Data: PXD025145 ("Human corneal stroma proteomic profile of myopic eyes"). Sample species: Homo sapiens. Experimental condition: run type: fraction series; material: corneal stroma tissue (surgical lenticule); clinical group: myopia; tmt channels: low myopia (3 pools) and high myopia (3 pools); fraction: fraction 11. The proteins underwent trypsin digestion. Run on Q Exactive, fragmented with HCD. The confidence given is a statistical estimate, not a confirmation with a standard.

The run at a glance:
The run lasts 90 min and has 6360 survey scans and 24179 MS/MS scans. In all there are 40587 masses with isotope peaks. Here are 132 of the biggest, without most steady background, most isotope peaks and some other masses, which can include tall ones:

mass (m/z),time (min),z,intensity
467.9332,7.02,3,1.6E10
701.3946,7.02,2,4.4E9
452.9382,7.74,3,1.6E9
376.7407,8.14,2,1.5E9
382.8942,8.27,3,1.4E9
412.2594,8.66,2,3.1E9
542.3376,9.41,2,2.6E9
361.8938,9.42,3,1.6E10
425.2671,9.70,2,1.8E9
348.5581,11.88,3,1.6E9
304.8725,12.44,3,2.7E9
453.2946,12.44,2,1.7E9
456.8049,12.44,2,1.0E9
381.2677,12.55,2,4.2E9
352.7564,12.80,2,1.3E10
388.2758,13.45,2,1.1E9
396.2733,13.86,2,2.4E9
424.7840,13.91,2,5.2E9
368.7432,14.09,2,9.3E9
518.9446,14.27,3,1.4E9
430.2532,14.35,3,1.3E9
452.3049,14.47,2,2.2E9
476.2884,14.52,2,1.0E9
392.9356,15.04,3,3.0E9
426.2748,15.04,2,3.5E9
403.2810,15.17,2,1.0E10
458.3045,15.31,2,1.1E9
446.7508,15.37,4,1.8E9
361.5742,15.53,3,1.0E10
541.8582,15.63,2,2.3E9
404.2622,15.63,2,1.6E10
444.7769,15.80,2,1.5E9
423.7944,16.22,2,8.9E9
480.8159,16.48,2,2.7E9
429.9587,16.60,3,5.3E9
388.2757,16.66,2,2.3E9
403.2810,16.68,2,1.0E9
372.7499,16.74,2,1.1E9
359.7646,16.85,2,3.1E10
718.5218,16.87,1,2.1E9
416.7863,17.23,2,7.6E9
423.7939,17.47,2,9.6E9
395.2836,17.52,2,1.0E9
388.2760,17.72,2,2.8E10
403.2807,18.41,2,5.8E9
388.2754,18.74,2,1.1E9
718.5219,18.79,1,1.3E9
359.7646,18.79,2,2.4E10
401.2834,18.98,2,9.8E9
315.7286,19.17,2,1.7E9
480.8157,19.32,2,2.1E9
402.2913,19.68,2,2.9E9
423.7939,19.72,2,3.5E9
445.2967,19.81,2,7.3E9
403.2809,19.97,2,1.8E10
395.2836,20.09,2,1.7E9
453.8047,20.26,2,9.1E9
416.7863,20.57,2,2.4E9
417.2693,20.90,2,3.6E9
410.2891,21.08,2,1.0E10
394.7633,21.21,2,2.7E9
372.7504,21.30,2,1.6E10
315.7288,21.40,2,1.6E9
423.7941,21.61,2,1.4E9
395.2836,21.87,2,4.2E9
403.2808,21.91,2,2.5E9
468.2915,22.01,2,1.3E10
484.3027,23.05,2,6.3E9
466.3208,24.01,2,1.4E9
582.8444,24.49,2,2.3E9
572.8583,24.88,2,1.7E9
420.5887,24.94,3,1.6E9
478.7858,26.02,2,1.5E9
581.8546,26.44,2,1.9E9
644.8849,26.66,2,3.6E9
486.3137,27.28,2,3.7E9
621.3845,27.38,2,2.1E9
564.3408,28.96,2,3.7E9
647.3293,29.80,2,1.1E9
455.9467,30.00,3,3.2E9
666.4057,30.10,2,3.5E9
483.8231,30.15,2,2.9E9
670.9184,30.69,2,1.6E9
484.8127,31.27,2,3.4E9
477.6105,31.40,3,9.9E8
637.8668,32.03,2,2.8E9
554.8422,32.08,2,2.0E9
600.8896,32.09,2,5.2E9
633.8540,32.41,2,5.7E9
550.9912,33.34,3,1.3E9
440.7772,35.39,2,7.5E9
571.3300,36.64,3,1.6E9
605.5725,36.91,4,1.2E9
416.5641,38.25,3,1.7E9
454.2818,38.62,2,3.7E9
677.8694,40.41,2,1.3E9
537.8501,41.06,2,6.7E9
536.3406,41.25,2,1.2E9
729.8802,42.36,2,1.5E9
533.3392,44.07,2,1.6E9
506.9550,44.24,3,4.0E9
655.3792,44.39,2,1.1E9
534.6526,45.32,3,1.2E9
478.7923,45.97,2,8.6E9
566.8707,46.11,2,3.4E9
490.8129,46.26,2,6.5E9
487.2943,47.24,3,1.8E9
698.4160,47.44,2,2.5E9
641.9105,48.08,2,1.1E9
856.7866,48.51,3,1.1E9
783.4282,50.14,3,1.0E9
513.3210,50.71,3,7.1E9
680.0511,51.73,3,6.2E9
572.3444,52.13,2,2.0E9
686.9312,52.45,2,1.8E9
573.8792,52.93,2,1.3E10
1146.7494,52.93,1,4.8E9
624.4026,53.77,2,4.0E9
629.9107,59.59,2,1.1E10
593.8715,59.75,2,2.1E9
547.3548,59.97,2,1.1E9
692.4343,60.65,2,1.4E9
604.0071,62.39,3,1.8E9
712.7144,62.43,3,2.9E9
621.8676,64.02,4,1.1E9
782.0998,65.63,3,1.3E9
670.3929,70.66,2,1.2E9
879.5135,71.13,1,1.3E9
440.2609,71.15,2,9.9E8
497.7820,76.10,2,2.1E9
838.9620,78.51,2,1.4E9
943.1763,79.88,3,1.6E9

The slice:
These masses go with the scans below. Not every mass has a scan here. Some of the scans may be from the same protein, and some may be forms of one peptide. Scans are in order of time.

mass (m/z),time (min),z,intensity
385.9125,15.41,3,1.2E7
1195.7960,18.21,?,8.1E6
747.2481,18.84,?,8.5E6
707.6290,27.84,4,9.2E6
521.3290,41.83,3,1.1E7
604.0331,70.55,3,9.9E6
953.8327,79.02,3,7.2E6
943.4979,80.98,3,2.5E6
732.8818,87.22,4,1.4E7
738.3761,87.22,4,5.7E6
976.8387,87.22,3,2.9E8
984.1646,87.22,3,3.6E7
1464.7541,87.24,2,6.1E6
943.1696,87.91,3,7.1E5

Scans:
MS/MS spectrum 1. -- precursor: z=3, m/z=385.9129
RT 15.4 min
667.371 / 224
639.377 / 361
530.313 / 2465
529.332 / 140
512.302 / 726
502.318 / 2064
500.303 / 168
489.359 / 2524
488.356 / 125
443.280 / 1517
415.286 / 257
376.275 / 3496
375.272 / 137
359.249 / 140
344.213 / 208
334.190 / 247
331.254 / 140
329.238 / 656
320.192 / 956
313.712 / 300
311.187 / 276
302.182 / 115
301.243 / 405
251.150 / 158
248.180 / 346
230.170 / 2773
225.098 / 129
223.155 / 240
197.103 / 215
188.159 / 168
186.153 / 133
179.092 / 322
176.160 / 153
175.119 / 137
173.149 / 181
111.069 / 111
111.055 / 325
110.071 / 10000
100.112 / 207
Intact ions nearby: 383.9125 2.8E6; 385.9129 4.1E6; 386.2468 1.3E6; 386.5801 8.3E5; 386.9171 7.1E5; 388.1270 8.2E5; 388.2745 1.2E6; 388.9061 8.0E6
Fragment annotation: 110.071 -> Imm-H; 197.103 -> internal SH-CO; 223.155 -> internal HL-CO; 225.098 -> internal SH; 230.170 -> cleaved tag; 251.150 -> internal HL; 301.243 -> a1; 313.712 -> y3++; 329.238 -> b1; 334.190 -> b5++; 359.249 -> y1-NH3; 376.275 -> y1; 415.286 -> a3; 443.280 -> b3; 489.359 -> y2; 502.318 -> a4; 512.302 -> b4-H2O; 530.313 -> b4; 639.377 -> a5; 667.371 -> b5
What it could be:
- [TMT6plex]-VGGSHLK[TMT6plex] - 0.98
Protein: Collagen alpha-1(VI) chain (COL6A1, P12109)

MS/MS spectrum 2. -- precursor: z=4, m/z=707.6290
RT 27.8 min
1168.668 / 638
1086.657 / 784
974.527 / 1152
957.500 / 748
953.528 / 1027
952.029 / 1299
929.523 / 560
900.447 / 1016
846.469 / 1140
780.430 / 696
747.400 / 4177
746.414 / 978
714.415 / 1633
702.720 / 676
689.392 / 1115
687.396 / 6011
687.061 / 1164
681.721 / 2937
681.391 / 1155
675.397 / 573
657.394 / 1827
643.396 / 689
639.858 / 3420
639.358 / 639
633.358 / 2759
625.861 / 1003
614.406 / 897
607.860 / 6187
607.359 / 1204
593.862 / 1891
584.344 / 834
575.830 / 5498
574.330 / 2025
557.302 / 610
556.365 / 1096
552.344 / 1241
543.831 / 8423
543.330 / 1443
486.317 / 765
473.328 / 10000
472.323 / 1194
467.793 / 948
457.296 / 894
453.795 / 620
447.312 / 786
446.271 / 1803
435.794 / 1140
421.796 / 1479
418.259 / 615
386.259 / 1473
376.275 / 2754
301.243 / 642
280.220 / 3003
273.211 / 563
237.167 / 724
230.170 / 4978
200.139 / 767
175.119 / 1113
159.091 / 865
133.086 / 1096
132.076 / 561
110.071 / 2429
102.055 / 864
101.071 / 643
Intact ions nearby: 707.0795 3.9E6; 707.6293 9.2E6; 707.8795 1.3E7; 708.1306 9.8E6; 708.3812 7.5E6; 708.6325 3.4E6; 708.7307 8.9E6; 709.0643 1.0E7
Fragment annotation: 101.071 -> Imm-Q; 102.055 -> Imm-E; 110.071 -> Imm-H; 159.091 -> Imm-W; 175.119 -> y1; 230.170 -> cleaved tag; 446.271 -> y4; 457.296 -> b2; 556.365 -> b3; 557.302 -> y5-NH3; 574.330 -> y5; 900.447 -> b14++; 1168.668 -> b9
What it could be:
- [TMT6plex]-NLVWNAGALHYSDEVEIIQGLTR - 0.90
Protein: Collagen alpha-1(VI) chain (COL6A1, P12109)

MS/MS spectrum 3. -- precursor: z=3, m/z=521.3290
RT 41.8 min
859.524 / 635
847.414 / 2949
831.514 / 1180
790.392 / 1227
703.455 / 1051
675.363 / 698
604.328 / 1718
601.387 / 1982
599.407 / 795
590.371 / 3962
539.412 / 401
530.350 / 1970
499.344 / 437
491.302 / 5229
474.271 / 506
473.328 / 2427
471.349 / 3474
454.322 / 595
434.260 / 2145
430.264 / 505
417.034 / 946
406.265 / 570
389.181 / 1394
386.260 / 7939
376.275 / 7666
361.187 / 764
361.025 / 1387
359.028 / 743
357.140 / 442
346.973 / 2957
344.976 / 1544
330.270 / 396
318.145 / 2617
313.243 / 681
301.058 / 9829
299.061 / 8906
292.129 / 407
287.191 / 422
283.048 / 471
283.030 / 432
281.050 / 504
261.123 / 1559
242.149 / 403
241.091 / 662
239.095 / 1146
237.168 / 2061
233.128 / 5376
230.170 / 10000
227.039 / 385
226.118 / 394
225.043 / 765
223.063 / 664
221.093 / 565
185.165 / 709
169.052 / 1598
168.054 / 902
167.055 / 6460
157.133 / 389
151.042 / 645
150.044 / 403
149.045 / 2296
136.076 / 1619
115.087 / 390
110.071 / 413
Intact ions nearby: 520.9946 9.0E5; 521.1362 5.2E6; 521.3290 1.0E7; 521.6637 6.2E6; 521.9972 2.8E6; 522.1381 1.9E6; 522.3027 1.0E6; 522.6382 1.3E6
Fragment annotation: 136.076 -> Imm-Y; 230.170 -> cleaved tag; 242.149 -> internal GAL; 292.129 -> internal YGA; 318.145 -> internal PYG; 376.275 -> y1; 389.181 -> internal PYGA; 430.264 -> b6++; 454.322 -> b2-NH3; 471.349 -> b2; 474.271 -> y2-NH3; 491.302 -> y2; 590.371 -> y3; 703.455 -> y4; 831.514 -> y6; 859.524 -> b6
What it could be:
- LK[TMT6plex]PYGALVDK[TMT6plex] - 0.99
Protein: Collagen alpha-1(VI) chain (COL6A1, P12109)

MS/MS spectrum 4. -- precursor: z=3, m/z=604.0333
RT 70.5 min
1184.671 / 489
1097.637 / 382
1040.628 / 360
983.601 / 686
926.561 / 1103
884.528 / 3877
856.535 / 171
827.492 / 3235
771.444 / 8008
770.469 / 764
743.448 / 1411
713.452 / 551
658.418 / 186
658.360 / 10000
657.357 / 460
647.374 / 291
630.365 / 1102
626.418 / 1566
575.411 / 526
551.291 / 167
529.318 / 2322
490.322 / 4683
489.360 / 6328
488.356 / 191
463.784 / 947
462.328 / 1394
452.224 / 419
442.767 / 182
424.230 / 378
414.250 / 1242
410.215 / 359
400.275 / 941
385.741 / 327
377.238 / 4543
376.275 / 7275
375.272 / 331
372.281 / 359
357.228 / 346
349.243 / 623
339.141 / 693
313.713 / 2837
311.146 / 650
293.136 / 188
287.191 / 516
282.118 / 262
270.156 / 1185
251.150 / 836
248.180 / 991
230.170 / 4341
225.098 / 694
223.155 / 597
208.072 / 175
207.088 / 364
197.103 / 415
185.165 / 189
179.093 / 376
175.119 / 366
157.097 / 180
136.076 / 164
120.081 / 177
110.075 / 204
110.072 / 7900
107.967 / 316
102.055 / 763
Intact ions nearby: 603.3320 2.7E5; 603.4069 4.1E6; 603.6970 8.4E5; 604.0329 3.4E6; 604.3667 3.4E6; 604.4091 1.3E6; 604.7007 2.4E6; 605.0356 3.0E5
Compared with scan 1, this peptide measures about 654.36 Da heavier. The peaks in common include that scan's y1, y2 and y3++. Shifted by that mass: scan 1's b1 to 983.601 (b7 here), b3 to 1097.637 (b9 here), b4 to 1184.671 (b10 here).
Fragment annotation: 102.055 -> Imm-E; 110.072 -> Imm-H; 157.097 -> internal VG; 197.103 -> internal SH-CO; 207.088 -> internal SH-H2O; 223.155 -> internal HL-CO; 225.098 -> internal SH; 230.170 -> cleaved tag; 251.150 -> internal HL; 282.118 -> internal GSH; 287.191 -> b1; 313.713 -> y3++; 339.141 -> internal GGSH; 357.228 -> y4++; 372.281 -> a2; 376.275 -> y1; 385.741 -> y5++; 400.275 -> b2; 414.250 -> y6++; 463.784 -> y7++; 489.360 -> y2; 529.318 -> b3; 626.418 -> y3; 630.365 -> a4; 658.360 -> b4; 713.452 -> y4; 743.448 -> a5; 770.469 -> y5; 771.444 -> b5; 827.492 -> y6; 856.535 -> a6; 884.528 -> b6; 926.561 -> y7; 983.601 -> b7; 1040.628 -> b8; 1097.637 -> b9; 1184.671 -> b10
What it could be:
- [TMT6plex]-GLEQ[Deamidated]LLVGGSHLK[TMT6plex] - 0.99
Protein: Collagen alpha-1(VI) chain (COL6A1, P12109)

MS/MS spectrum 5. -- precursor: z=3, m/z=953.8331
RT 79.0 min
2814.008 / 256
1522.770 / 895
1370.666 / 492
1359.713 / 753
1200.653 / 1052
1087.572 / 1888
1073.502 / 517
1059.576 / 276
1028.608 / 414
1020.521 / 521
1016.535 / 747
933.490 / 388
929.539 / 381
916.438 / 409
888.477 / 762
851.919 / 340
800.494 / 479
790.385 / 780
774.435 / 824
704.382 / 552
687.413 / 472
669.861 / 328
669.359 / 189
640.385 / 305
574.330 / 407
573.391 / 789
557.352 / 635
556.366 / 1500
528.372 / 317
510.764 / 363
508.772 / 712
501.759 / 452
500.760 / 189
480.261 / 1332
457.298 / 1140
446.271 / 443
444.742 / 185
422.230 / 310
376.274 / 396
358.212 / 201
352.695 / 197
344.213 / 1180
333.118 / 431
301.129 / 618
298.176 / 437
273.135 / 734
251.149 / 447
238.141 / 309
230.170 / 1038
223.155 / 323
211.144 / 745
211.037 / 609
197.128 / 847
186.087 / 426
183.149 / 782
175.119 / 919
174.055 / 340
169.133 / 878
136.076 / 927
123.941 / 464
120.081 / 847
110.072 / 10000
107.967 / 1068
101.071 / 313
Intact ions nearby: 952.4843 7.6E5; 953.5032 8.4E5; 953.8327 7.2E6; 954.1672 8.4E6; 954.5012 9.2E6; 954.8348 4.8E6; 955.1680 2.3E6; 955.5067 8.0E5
Compared with scan 2, this peptide measures about 31.99 Da heavier. The peaks in common include that scan's b2, b3, y1, y4 and y5. Moved by the same mass, divided by the ion's charge: that scan's b9 to 1200.653, b14++ to 916.438.
Fragment annotation: 101.071 -> Imm-Q; 110.072 -> Imm-H; 136.076 -> Imm-Y; 175.119 -> y1; 186.087 -> internal NA; 223.155 -> internal LH-CO; 230.170 -> cleaved tag; 251.149 -> internal LH; 273.135 -> internal HY-CO; 301.129 -> internal HY; 333.118 -> internal W[Dioxidation]N; 344.213 -> b1; 446.271 -> y4; 457.298 -> b2; 528.372 -> a3; 556.366 -> b3; 574.330 -> y5; 669.359 -> b10++; 687.413 -> y6; 774.435 -> b4; 800.494 -> y7; 851.919 -> b13++; 888.477 -> b5; 916.438 -> b14++; 929.539 -> y8; 1016.535 -> b7; 1028.608 -> y9; 1059.576 -> a8; 1087.572 -> b8; 1200.653 -> b9; 1359.713 -> y12; 1522.770 -> y13
What it could be:
- [TMT6plex]-NLVW[Dioxidation]NAGALHYSDEVEIIQGLTR - 0.90
Protein: Collagen alpha-1(VI) chain (COL6A1, P12109)

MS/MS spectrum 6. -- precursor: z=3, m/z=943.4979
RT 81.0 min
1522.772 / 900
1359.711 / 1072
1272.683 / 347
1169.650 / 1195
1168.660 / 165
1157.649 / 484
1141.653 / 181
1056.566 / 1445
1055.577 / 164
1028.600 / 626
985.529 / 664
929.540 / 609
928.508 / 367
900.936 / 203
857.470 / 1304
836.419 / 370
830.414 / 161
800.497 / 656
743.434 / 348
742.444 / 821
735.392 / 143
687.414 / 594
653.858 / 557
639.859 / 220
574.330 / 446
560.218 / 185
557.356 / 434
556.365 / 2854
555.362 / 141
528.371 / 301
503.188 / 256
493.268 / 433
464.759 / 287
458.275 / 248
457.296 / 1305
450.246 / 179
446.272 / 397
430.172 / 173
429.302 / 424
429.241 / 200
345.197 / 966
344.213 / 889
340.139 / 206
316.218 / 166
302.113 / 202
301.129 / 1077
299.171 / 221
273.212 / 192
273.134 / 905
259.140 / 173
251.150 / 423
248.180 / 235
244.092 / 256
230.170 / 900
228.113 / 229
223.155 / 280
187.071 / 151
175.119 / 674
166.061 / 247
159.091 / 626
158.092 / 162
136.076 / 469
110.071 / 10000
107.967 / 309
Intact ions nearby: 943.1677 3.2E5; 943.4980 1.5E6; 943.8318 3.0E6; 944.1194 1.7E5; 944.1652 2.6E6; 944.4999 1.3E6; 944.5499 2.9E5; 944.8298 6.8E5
Against scan 2, this peptide measures about 0.98 Da heavier. Shared peaks include scan 2's b2, b3, y1, y4 and y5. Moved by the same mass, divided by the ion's charge: that scan's b9 to 1169.650, b14++ to 900.936.
Fragment annotation: 110.071 -> Imm-H; 136.076 -> Imm-Y; 158.092 -> y1-NH3; 159.091 -> Imm-W; 175.119 -> y1; 187.071 -> internal N[Deamidated]A; 223.155 -> internal LH-CO; 230.170 -> cleaved tag; 244.092 -> internal N[Deamidated]AG; 251.150 -> internal LH; 259.140 -> y2-NH3; 273.134 -> internal HY-CO; 299.171 -> internal IQG; 301.129 -> internal HY; 302.113 -> internal WN[Deamidated]; 316.218 -> a1; 344.213 -> b1; 429.241 -> y4-NH3; 429.302 -> a2; 430.172 -> internal WN[Deamidated]AG; 446.272 -> y4; 457.296 -> b2; 503.188 -> internal HYSD; 528.371 -> a3; 556.365 -> b3; 574.330 -> y5; 653.858 -> b10++; 687.414 -> y6; 735.392 -> b11++; 742.444 -> b4; 800.497 -> y7; 830.414 -> y14++; 836.419 -> b13++; 857.470 -> b5; 900.936 -> b14++; 928.508 -> b6; 929.540 -> y8; 985.529 -> b7; 1028.600 -> y9; 1056.566 -> b8; 1141.653 -> a9; 1157.649 -> y10; 1169.650 -> b9; 1272.683 -> y11; 1359.711 -> y12; 1522.772 -> y13
What it could be:
- [TMT6plex]-NLVWN[Deamidated]AGALHYSDEVEIIQGLTR - 0.98
Protein: Collagen alpha-1(VI) chain (COL6A1, P12109)

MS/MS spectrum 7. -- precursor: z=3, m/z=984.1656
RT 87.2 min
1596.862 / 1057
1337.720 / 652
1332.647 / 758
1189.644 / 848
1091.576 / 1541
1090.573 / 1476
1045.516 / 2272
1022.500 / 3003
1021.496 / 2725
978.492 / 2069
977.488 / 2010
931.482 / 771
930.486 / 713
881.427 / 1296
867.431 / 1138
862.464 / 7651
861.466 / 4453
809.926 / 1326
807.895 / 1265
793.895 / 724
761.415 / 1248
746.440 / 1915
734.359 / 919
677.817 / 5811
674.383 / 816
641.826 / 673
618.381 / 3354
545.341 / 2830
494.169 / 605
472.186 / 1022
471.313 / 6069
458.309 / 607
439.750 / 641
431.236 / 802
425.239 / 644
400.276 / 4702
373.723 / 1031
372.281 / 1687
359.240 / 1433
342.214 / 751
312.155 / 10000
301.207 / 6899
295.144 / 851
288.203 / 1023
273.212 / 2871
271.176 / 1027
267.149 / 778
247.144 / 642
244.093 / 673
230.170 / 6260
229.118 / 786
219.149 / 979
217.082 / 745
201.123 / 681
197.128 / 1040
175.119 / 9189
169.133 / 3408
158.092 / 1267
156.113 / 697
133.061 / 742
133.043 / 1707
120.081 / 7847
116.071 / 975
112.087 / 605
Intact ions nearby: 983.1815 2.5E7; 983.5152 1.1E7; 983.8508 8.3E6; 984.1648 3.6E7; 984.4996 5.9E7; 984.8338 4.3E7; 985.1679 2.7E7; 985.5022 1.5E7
Fragment annotation: 112.087 -> Imm-R-NH3; 120.081 -> Imm-F; 133.043 -> Imm-C(cam); 158.092 -> y1-NH3; 169.133 -> internal PV-CO; 175.119 -> y1; 197.128 -> internal PV; 201.123 -> internal LD-CO; 217.082 -> internal DT; 219.149 -> internal FV-CO; 229.118 -> internal LD; 230.170 -> cleaved tag; 244.093 -> internal QD; 247.144 -> internal FV; 267.149 -> internal FF-CO; 271.176 -> y2-NH3; 273.212 -> a1; 288.203 -> y2; 295.144 -> internal FF; 301.207 -> b1; 342.214 -> y3-NH3; 359.240 -> y3; 372.281 -> a2; 400.276 -> b2; 458.309 -> y4; 471.313 -> b3; 472.186 -> internal DC[Carbamidomethyl]PV; 494.169 -> internal C[Carbamidomethyl]PVD[Cation:Na]; 545.341 -> y5; 618.381 -> b4; 674.383 -> y6; 746.440 -> b5; 761.415 -> y7; 861.466 -> b6; 862.464 -> y8; 867.431 -> y15++; 977.488 -> y9; 978.492 -> prec-NH3+++; 1021.496 -> b7; 1022.500 -> b7 13C; 1045.516 -> y18++; 1090.573 -> y10; 1091.576 -> y10 13C; 1189.644 -> y11; 1596.862 -> y14
What it could be:
- [TMT6plex]-AVAFQDC[Carbamidomethyl]PVDLFFVLDTSESVALR + a sodium ion in place of a proton (+21.982 Da) (site open) - 0.90
Protein: Collagen alpha-1(VI) chain (COL6A1, P12109)

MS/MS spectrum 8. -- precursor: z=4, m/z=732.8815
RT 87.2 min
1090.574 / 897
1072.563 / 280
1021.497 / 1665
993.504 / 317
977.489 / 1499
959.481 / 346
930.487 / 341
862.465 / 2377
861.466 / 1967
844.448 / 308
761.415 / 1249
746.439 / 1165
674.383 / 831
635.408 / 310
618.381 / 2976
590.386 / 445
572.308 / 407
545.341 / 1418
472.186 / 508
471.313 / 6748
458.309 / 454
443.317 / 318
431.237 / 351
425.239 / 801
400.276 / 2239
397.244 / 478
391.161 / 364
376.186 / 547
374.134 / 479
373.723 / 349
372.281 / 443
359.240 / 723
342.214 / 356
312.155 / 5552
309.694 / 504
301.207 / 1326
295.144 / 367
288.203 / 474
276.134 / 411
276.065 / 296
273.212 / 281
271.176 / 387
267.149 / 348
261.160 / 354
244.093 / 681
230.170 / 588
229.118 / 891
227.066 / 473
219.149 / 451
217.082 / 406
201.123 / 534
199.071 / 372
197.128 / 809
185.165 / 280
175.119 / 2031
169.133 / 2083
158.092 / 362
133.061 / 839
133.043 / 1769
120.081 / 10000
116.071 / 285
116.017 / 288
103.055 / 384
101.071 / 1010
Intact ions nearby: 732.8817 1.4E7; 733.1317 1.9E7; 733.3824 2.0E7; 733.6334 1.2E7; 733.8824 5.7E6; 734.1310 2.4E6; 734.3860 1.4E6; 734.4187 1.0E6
Relative to scan 7, this peptide measures about 21.98 Da lighter. Shared peaks include that scan's y3, y4, y5, y6, y7, y8, y9 and y10.
Fragment annotation: 101.071 -> Imm-Q; 120.081 -> Imm-F; 133.043 -> Imm-C(cam); 158.092 -> y1-NH3; 169.133 -> internal PV-CO; 175.119 -> y1; 197.128 -> internal PV; 199.071 -> internal DT-H2O; 201.123 -> internal DL-CO; 217.082 -> internal DT; 229.118 -> internal DL; 230.170 -> cleaved tag; 244.093 -> internal QD; 261.160 -> internal LF; 267.149 -> internal FF-CO; 271.176 -> y2-NH3; 273.212 -> a1; 276.065 -> internal DC[Carbamidomethyl]; 276.134 -> internal FQ; 288.203 -> y2; 295.144 -> internal FF; 301.207 -> b1; 312.155 -> internal PVD; 342.214 -> y3-NH3; 359.240 -> y3; 372.281 -> a2; 376.186 -> internal DLF; 391.161 -> internal FQD; 400.276 -> b2; 425.239 -> internal PVDL; 443.317 -> a3; 458.309 -> y4; 471.313 -> b3; 472.186 -> internal DC[Carbamidomethyl]PV; 545.341 -> y5; 572.308 -> internal PVDLF; 590.386 -> a4; 618.381 -> b4; 674.383 -> y6; 746.439 -> b5; 761.415 -> y7; 861.466 -> b6; 862.465 -> y8; 959.481 -> y9-H2O; 977.489 -> y9; 993.504 -> a7; 1021.497 -> b7; 1072.563 -> y10-H2O; 1090.574 -> y10
What it could be:
- [TMT6plex]-AVAFQDC[Carbamidomethyl]PVDLFFVLDTSESVALR - 0.99
Protein: Collagen alpha-1(VI) chain (COL6A1, P12109)

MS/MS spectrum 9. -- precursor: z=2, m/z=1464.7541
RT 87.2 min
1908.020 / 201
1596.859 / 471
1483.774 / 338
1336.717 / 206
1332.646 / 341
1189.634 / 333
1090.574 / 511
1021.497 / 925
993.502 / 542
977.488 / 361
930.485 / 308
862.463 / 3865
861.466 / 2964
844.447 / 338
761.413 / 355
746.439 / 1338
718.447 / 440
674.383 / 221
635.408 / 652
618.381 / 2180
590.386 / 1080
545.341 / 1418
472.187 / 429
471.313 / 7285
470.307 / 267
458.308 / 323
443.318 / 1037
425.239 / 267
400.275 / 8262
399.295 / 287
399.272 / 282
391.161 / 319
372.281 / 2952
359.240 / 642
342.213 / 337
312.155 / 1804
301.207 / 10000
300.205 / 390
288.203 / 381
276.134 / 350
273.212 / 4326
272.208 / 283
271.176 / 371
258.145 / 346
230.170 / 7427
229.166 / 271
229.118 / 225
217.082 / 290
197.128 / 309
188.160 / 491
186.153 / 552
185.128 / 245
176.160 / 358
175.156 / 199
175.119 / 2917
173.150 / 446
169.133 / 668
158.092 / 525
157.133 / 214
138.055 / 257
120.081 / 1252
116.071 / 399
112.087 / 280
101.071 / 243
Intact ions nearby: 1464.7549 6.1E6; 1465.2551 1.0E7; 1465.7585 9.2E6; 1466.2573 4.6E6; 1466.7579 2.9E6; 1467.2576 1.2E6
The same neutral mass as scan 8, at another charge and at about the same time. Recurring here: scan 8's y3, y4, y5, y6, y7, y8, y9 and y10.
Fragment annotation: 101.071 -> Imm-Q; 112.087 -> Imm-R-NH3; 120.081 -> Imm-F; 157.133 -> internal AL-CO; 158.092 -> y1-NH3; 169.133 -> internal PV-CO; 175.119 -> y1; 185.128 -> internal AL; 197.128 -> internal PV; 217.082 -> internal DT; 229.118 -> internal DL; 230.170 -> cleaved tag; 258.145 -> internal SVA; 271.176 -> y2-NH3; 273.212 -> a1; 276.134 -> internal FQ; 288.203 -> y2; 301.207 -> b1; 312.155 -> internal PVD; 342.213 -> y3-NH3; 359.240 -> y3; 372.281 -> a2; 391.161 -> internal FQD; 400.275 -> b2; 425.239 -> internal PVDL; 443.318 -> a3; 458.308 -> y4; 471.313 -> b3; 472.187 -> internal DC[Carbamidomethyl]PV; 545.341 -> y5; 590.386 -> a4; 618.381 -> b4; 674.383 -> y6; 718.447 -> a5; 746.439 -> b5; 761.413 -> y7; 844.447 -> b6-NH3; 861.466 -> b6; 862.463 -> y8; 977.488 -> y9; 993.502 -> a7; 1021.497 -> b7; 1090.574 -> y10; 1189.634 -> y11; 1332.646 -> b10; 1336.717 -> y12; 1483.774 -> y13; 1596.859 -> y14; 1908.020 -> y17
What it could be:
- [TMT6plex]-AVAFQDC[Carbamidomethyl]PVDLFFVLDTSESVALR - 0.99
Protein: Collagen alpha-1(VI) chain (COL6A1, P12109)

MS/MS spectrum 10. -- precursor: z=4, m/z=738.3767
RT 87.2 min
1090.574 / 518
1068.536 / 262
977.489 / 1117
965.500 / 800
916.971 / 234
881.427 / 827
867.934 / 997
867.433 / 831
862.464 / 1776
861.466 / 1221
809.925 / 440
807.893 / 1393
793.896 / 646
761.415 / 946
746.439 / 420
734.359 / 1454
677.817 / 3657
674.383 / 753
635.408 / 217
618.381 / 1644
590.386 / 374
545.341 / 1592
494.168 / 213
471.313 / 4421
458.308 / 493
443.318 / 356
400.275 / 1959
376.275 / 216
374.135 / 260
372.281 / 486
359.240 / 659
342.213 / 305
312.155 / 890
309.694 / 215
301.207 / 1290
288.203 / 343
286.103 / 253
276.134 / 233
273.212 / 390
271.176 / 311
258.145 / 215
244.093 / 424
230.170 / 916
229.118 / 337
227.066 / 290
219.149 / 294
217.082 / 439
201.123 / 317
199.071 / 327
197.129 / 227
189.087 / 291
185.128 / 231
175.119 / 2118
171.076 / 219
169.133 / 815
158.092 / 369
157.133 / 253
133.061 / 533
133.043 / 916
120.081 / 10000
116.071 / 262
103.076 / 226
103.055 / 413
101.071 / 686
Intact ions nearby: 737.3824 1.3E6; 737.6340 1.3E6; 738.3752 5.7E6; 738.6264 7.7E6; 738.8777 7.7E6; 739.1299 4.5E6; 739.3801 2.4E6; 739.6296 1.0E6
Same neutral mass as scan 7, at another charge and at about the same time. Shared peaks include that scan's y4, y5, y6, y7, y8, y9, y10 and y15++.
Fragment annotation: 101.071 -> Imm-Q; 120.081 -> Imm-F; 133.043 -> Imm-C(cam); 157.133 -> internal AL-CO; 158.092 -> y1-NH3; 169.133 -> internal PV-CO; 171.076 -> internal TS-H2O; 175.119 -> y1; 185.128 -> internal AL; 189.087 -> internal TS; 197.129 -> internal PV; 199.071 -> internal DT-H2O; 201.123 -> internal LD-CO; 217.082 -> internal DT; 229.118 -> internal LD; 230.170 -> cleaved tag; 244.093 -> internal QD; 258.145 -> internal SVA; 271.176 -> y2-NH3; 273.212 -> a1; 276.134 -> internal FQ; 288.203 -> y2; 301.207 -> b1; 342.213 -> y3-NH3; 359.240 -> y3; 372.281 -> a2; 400.275 -> b2; 443.318 -> a3; 458.308 -> y4; 471.313 -> b3; 494.168 -> internal C[Carbamidomethyl]PVD[Cation:Na]; 545.341 -> y5; 590.386 -> a4; 618.381 -> b4; 674.383 -> y6; 746.439 -> b5; 761.415 -> y7; 861.466 -> b6; 862.464 -> y8; 867.433 -> y15++; 867.934 -> y15++ 13C; 916.971 -> y16++; 965.500 -> y17++; 977.489 -> y9; 1090.574 -> y10
What it could be:
- [TMT6plex]-AVAFQDC[Carbamidomethyl]PVDLFFVLDTSESVALR plus a sodium ion in place of a proton (+21.982 Da), site not determined - 0.90
Protein: Collagen alpha-1(VI) chain (COL6A1, P12109)

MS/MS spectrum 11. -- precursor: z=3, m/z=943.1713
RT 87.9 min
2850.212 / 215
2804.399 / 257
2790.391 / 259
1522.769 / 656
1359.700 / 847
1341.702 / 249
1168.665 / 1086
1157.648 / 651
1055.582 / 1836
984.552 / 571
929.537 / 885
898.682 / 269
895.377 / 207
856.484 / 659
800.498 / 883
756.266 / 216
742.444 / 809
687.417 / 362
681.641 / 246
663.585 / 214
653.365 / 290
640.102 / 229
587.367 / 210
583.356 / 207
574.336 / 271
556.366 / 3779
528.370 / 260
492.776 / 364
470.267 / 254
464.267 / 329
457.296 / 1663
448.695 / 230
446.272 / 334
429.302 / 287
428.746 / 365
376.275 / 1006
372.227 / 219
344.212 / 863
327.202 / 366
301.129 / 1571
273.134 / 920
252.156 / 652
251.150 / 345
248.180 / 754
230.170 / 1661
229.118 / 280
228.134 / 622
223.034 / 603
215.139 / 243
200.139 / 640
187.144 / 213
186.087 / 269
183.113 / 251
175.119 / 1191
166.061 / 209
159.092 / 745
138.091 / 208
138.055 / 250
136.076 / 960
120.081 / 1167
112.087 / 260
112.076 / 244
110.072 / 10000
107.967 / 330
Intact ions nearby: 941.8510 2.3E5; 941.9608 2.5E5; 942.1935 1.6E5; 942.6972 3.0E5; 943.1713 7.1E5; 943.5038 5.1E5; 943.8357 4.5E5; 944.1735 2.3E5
Same neutral mass as scan 2, in a different charge state, but 60 min later. The peaks in common include scan 2's b2, b3, b9, y1, y4 and y5.
Fragment annotation: 110.072 -> Imm-H; 112.087 -> Imm-R-NH3; 136.076 -> Imm-Y; 159.092 -> Imm-W; 175.119 -> y1; 186.087 -> internal NA; 187.144 -> internal LT-CO; 215.139 -> internal LT; 229.118 -> internal EV; 230.170 -> cleaved tag; 251.150 -> internal LH; 273.134 -> internal WN-CO; 301.129 -> internal WN; 344.212 -> b1; 372.227 -> y3-NH3; 429.302 -> a2; 446.272 -> y4; 457.296 -> b2; 528.370 -> a3; 556.366 -> b3; 574.336 -> y5; 653.365 -> b10++; 687.417 -> y6; 742.444 -> b4; 800.498 -> y7; 856.484 -> b5; 929.537 -> y8; 984.552 -> b7; 1055.582 -> b8; 1157.648 -> y10; 1168.665 -> b9; 1341.702 -> y12-H2O; 1359.700 -> y12; 1522.769 -> y13
What it could be:
- [TMT6plex]-NLVWNAGALHYSDEVEIIQGLTR - 0.99
Protein: Collagen alpha-1(VI) chain (COL6A1, P12109)

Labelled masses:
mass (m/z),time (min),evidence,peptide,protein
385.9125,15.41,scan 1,[TMT6plex]-VGGSHLK[TMT6plex],COL6A1
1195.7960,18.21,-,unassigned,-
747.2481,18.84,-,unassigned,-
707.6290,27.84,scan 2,[TMT6plex]-NLVWNAGALHYSDEVEIIQGLTR,COL6A1
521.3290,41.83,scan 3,LK[TMT6plex]PYGALVDK[TMT6plex],COL6A1
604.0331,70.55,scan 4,[TMT6plex]-GLEQ[Deamidated]LLVGGSHLK[TMT6plex],COL6A1
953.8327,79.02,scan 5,[TMT6plex]-NLVW[Dioxidation]NAGALHYSDEVEIIQGLTR,COL6A1
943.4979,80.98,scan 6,[TMT6plex]-NLVWN[Deamidated]AGALHYSDEVEIIQGLTR,COL6A1
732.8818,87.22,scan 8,[TMT6plex]-AVAFQDC[Carbamidomethyl]PVDLFFVLDTSESVALR,COL6A1
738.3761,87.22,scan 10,"[TMT6plex]-AVAFQDC[Carbamidomethyl]PVDLFFVLDTSESVALR plus a sodium ion in place of a proton (+21.982 Da), site not determined",COL6A1
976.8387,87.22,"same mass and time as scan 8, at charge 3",[TMT6plex]-AVAFQDC[Carbamidomethyl]PVDLFFVLDTSESVALR,COL6A1
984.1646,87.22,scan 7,[TMT6plex]-AVAFQDC[Carbamidomethyl]PVDLFFVLDTSESVALR + a sodium ion in place of a proton (+21.982 Da) (site open),COL6A1
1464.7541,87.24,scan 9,[TMT6plex]-AVAFQDC[Carbamidomethyl]PVDLFFVLDTSESVALR,COL6A1
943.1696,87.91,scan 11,[TMT6plex]-NLVWNAGALHYSDEVEIIQGLTR,COL6A1

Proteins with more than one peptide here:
- Scans 1, 2, 3, 4, 5, 6, 7, 8, 9, 10 and 11: 5 peptides of Collagen alpha-1(VI) chain (COL6A1, P12109). These scans cover residues 28-61, 83-105 and 136-148 of its 1028 residues.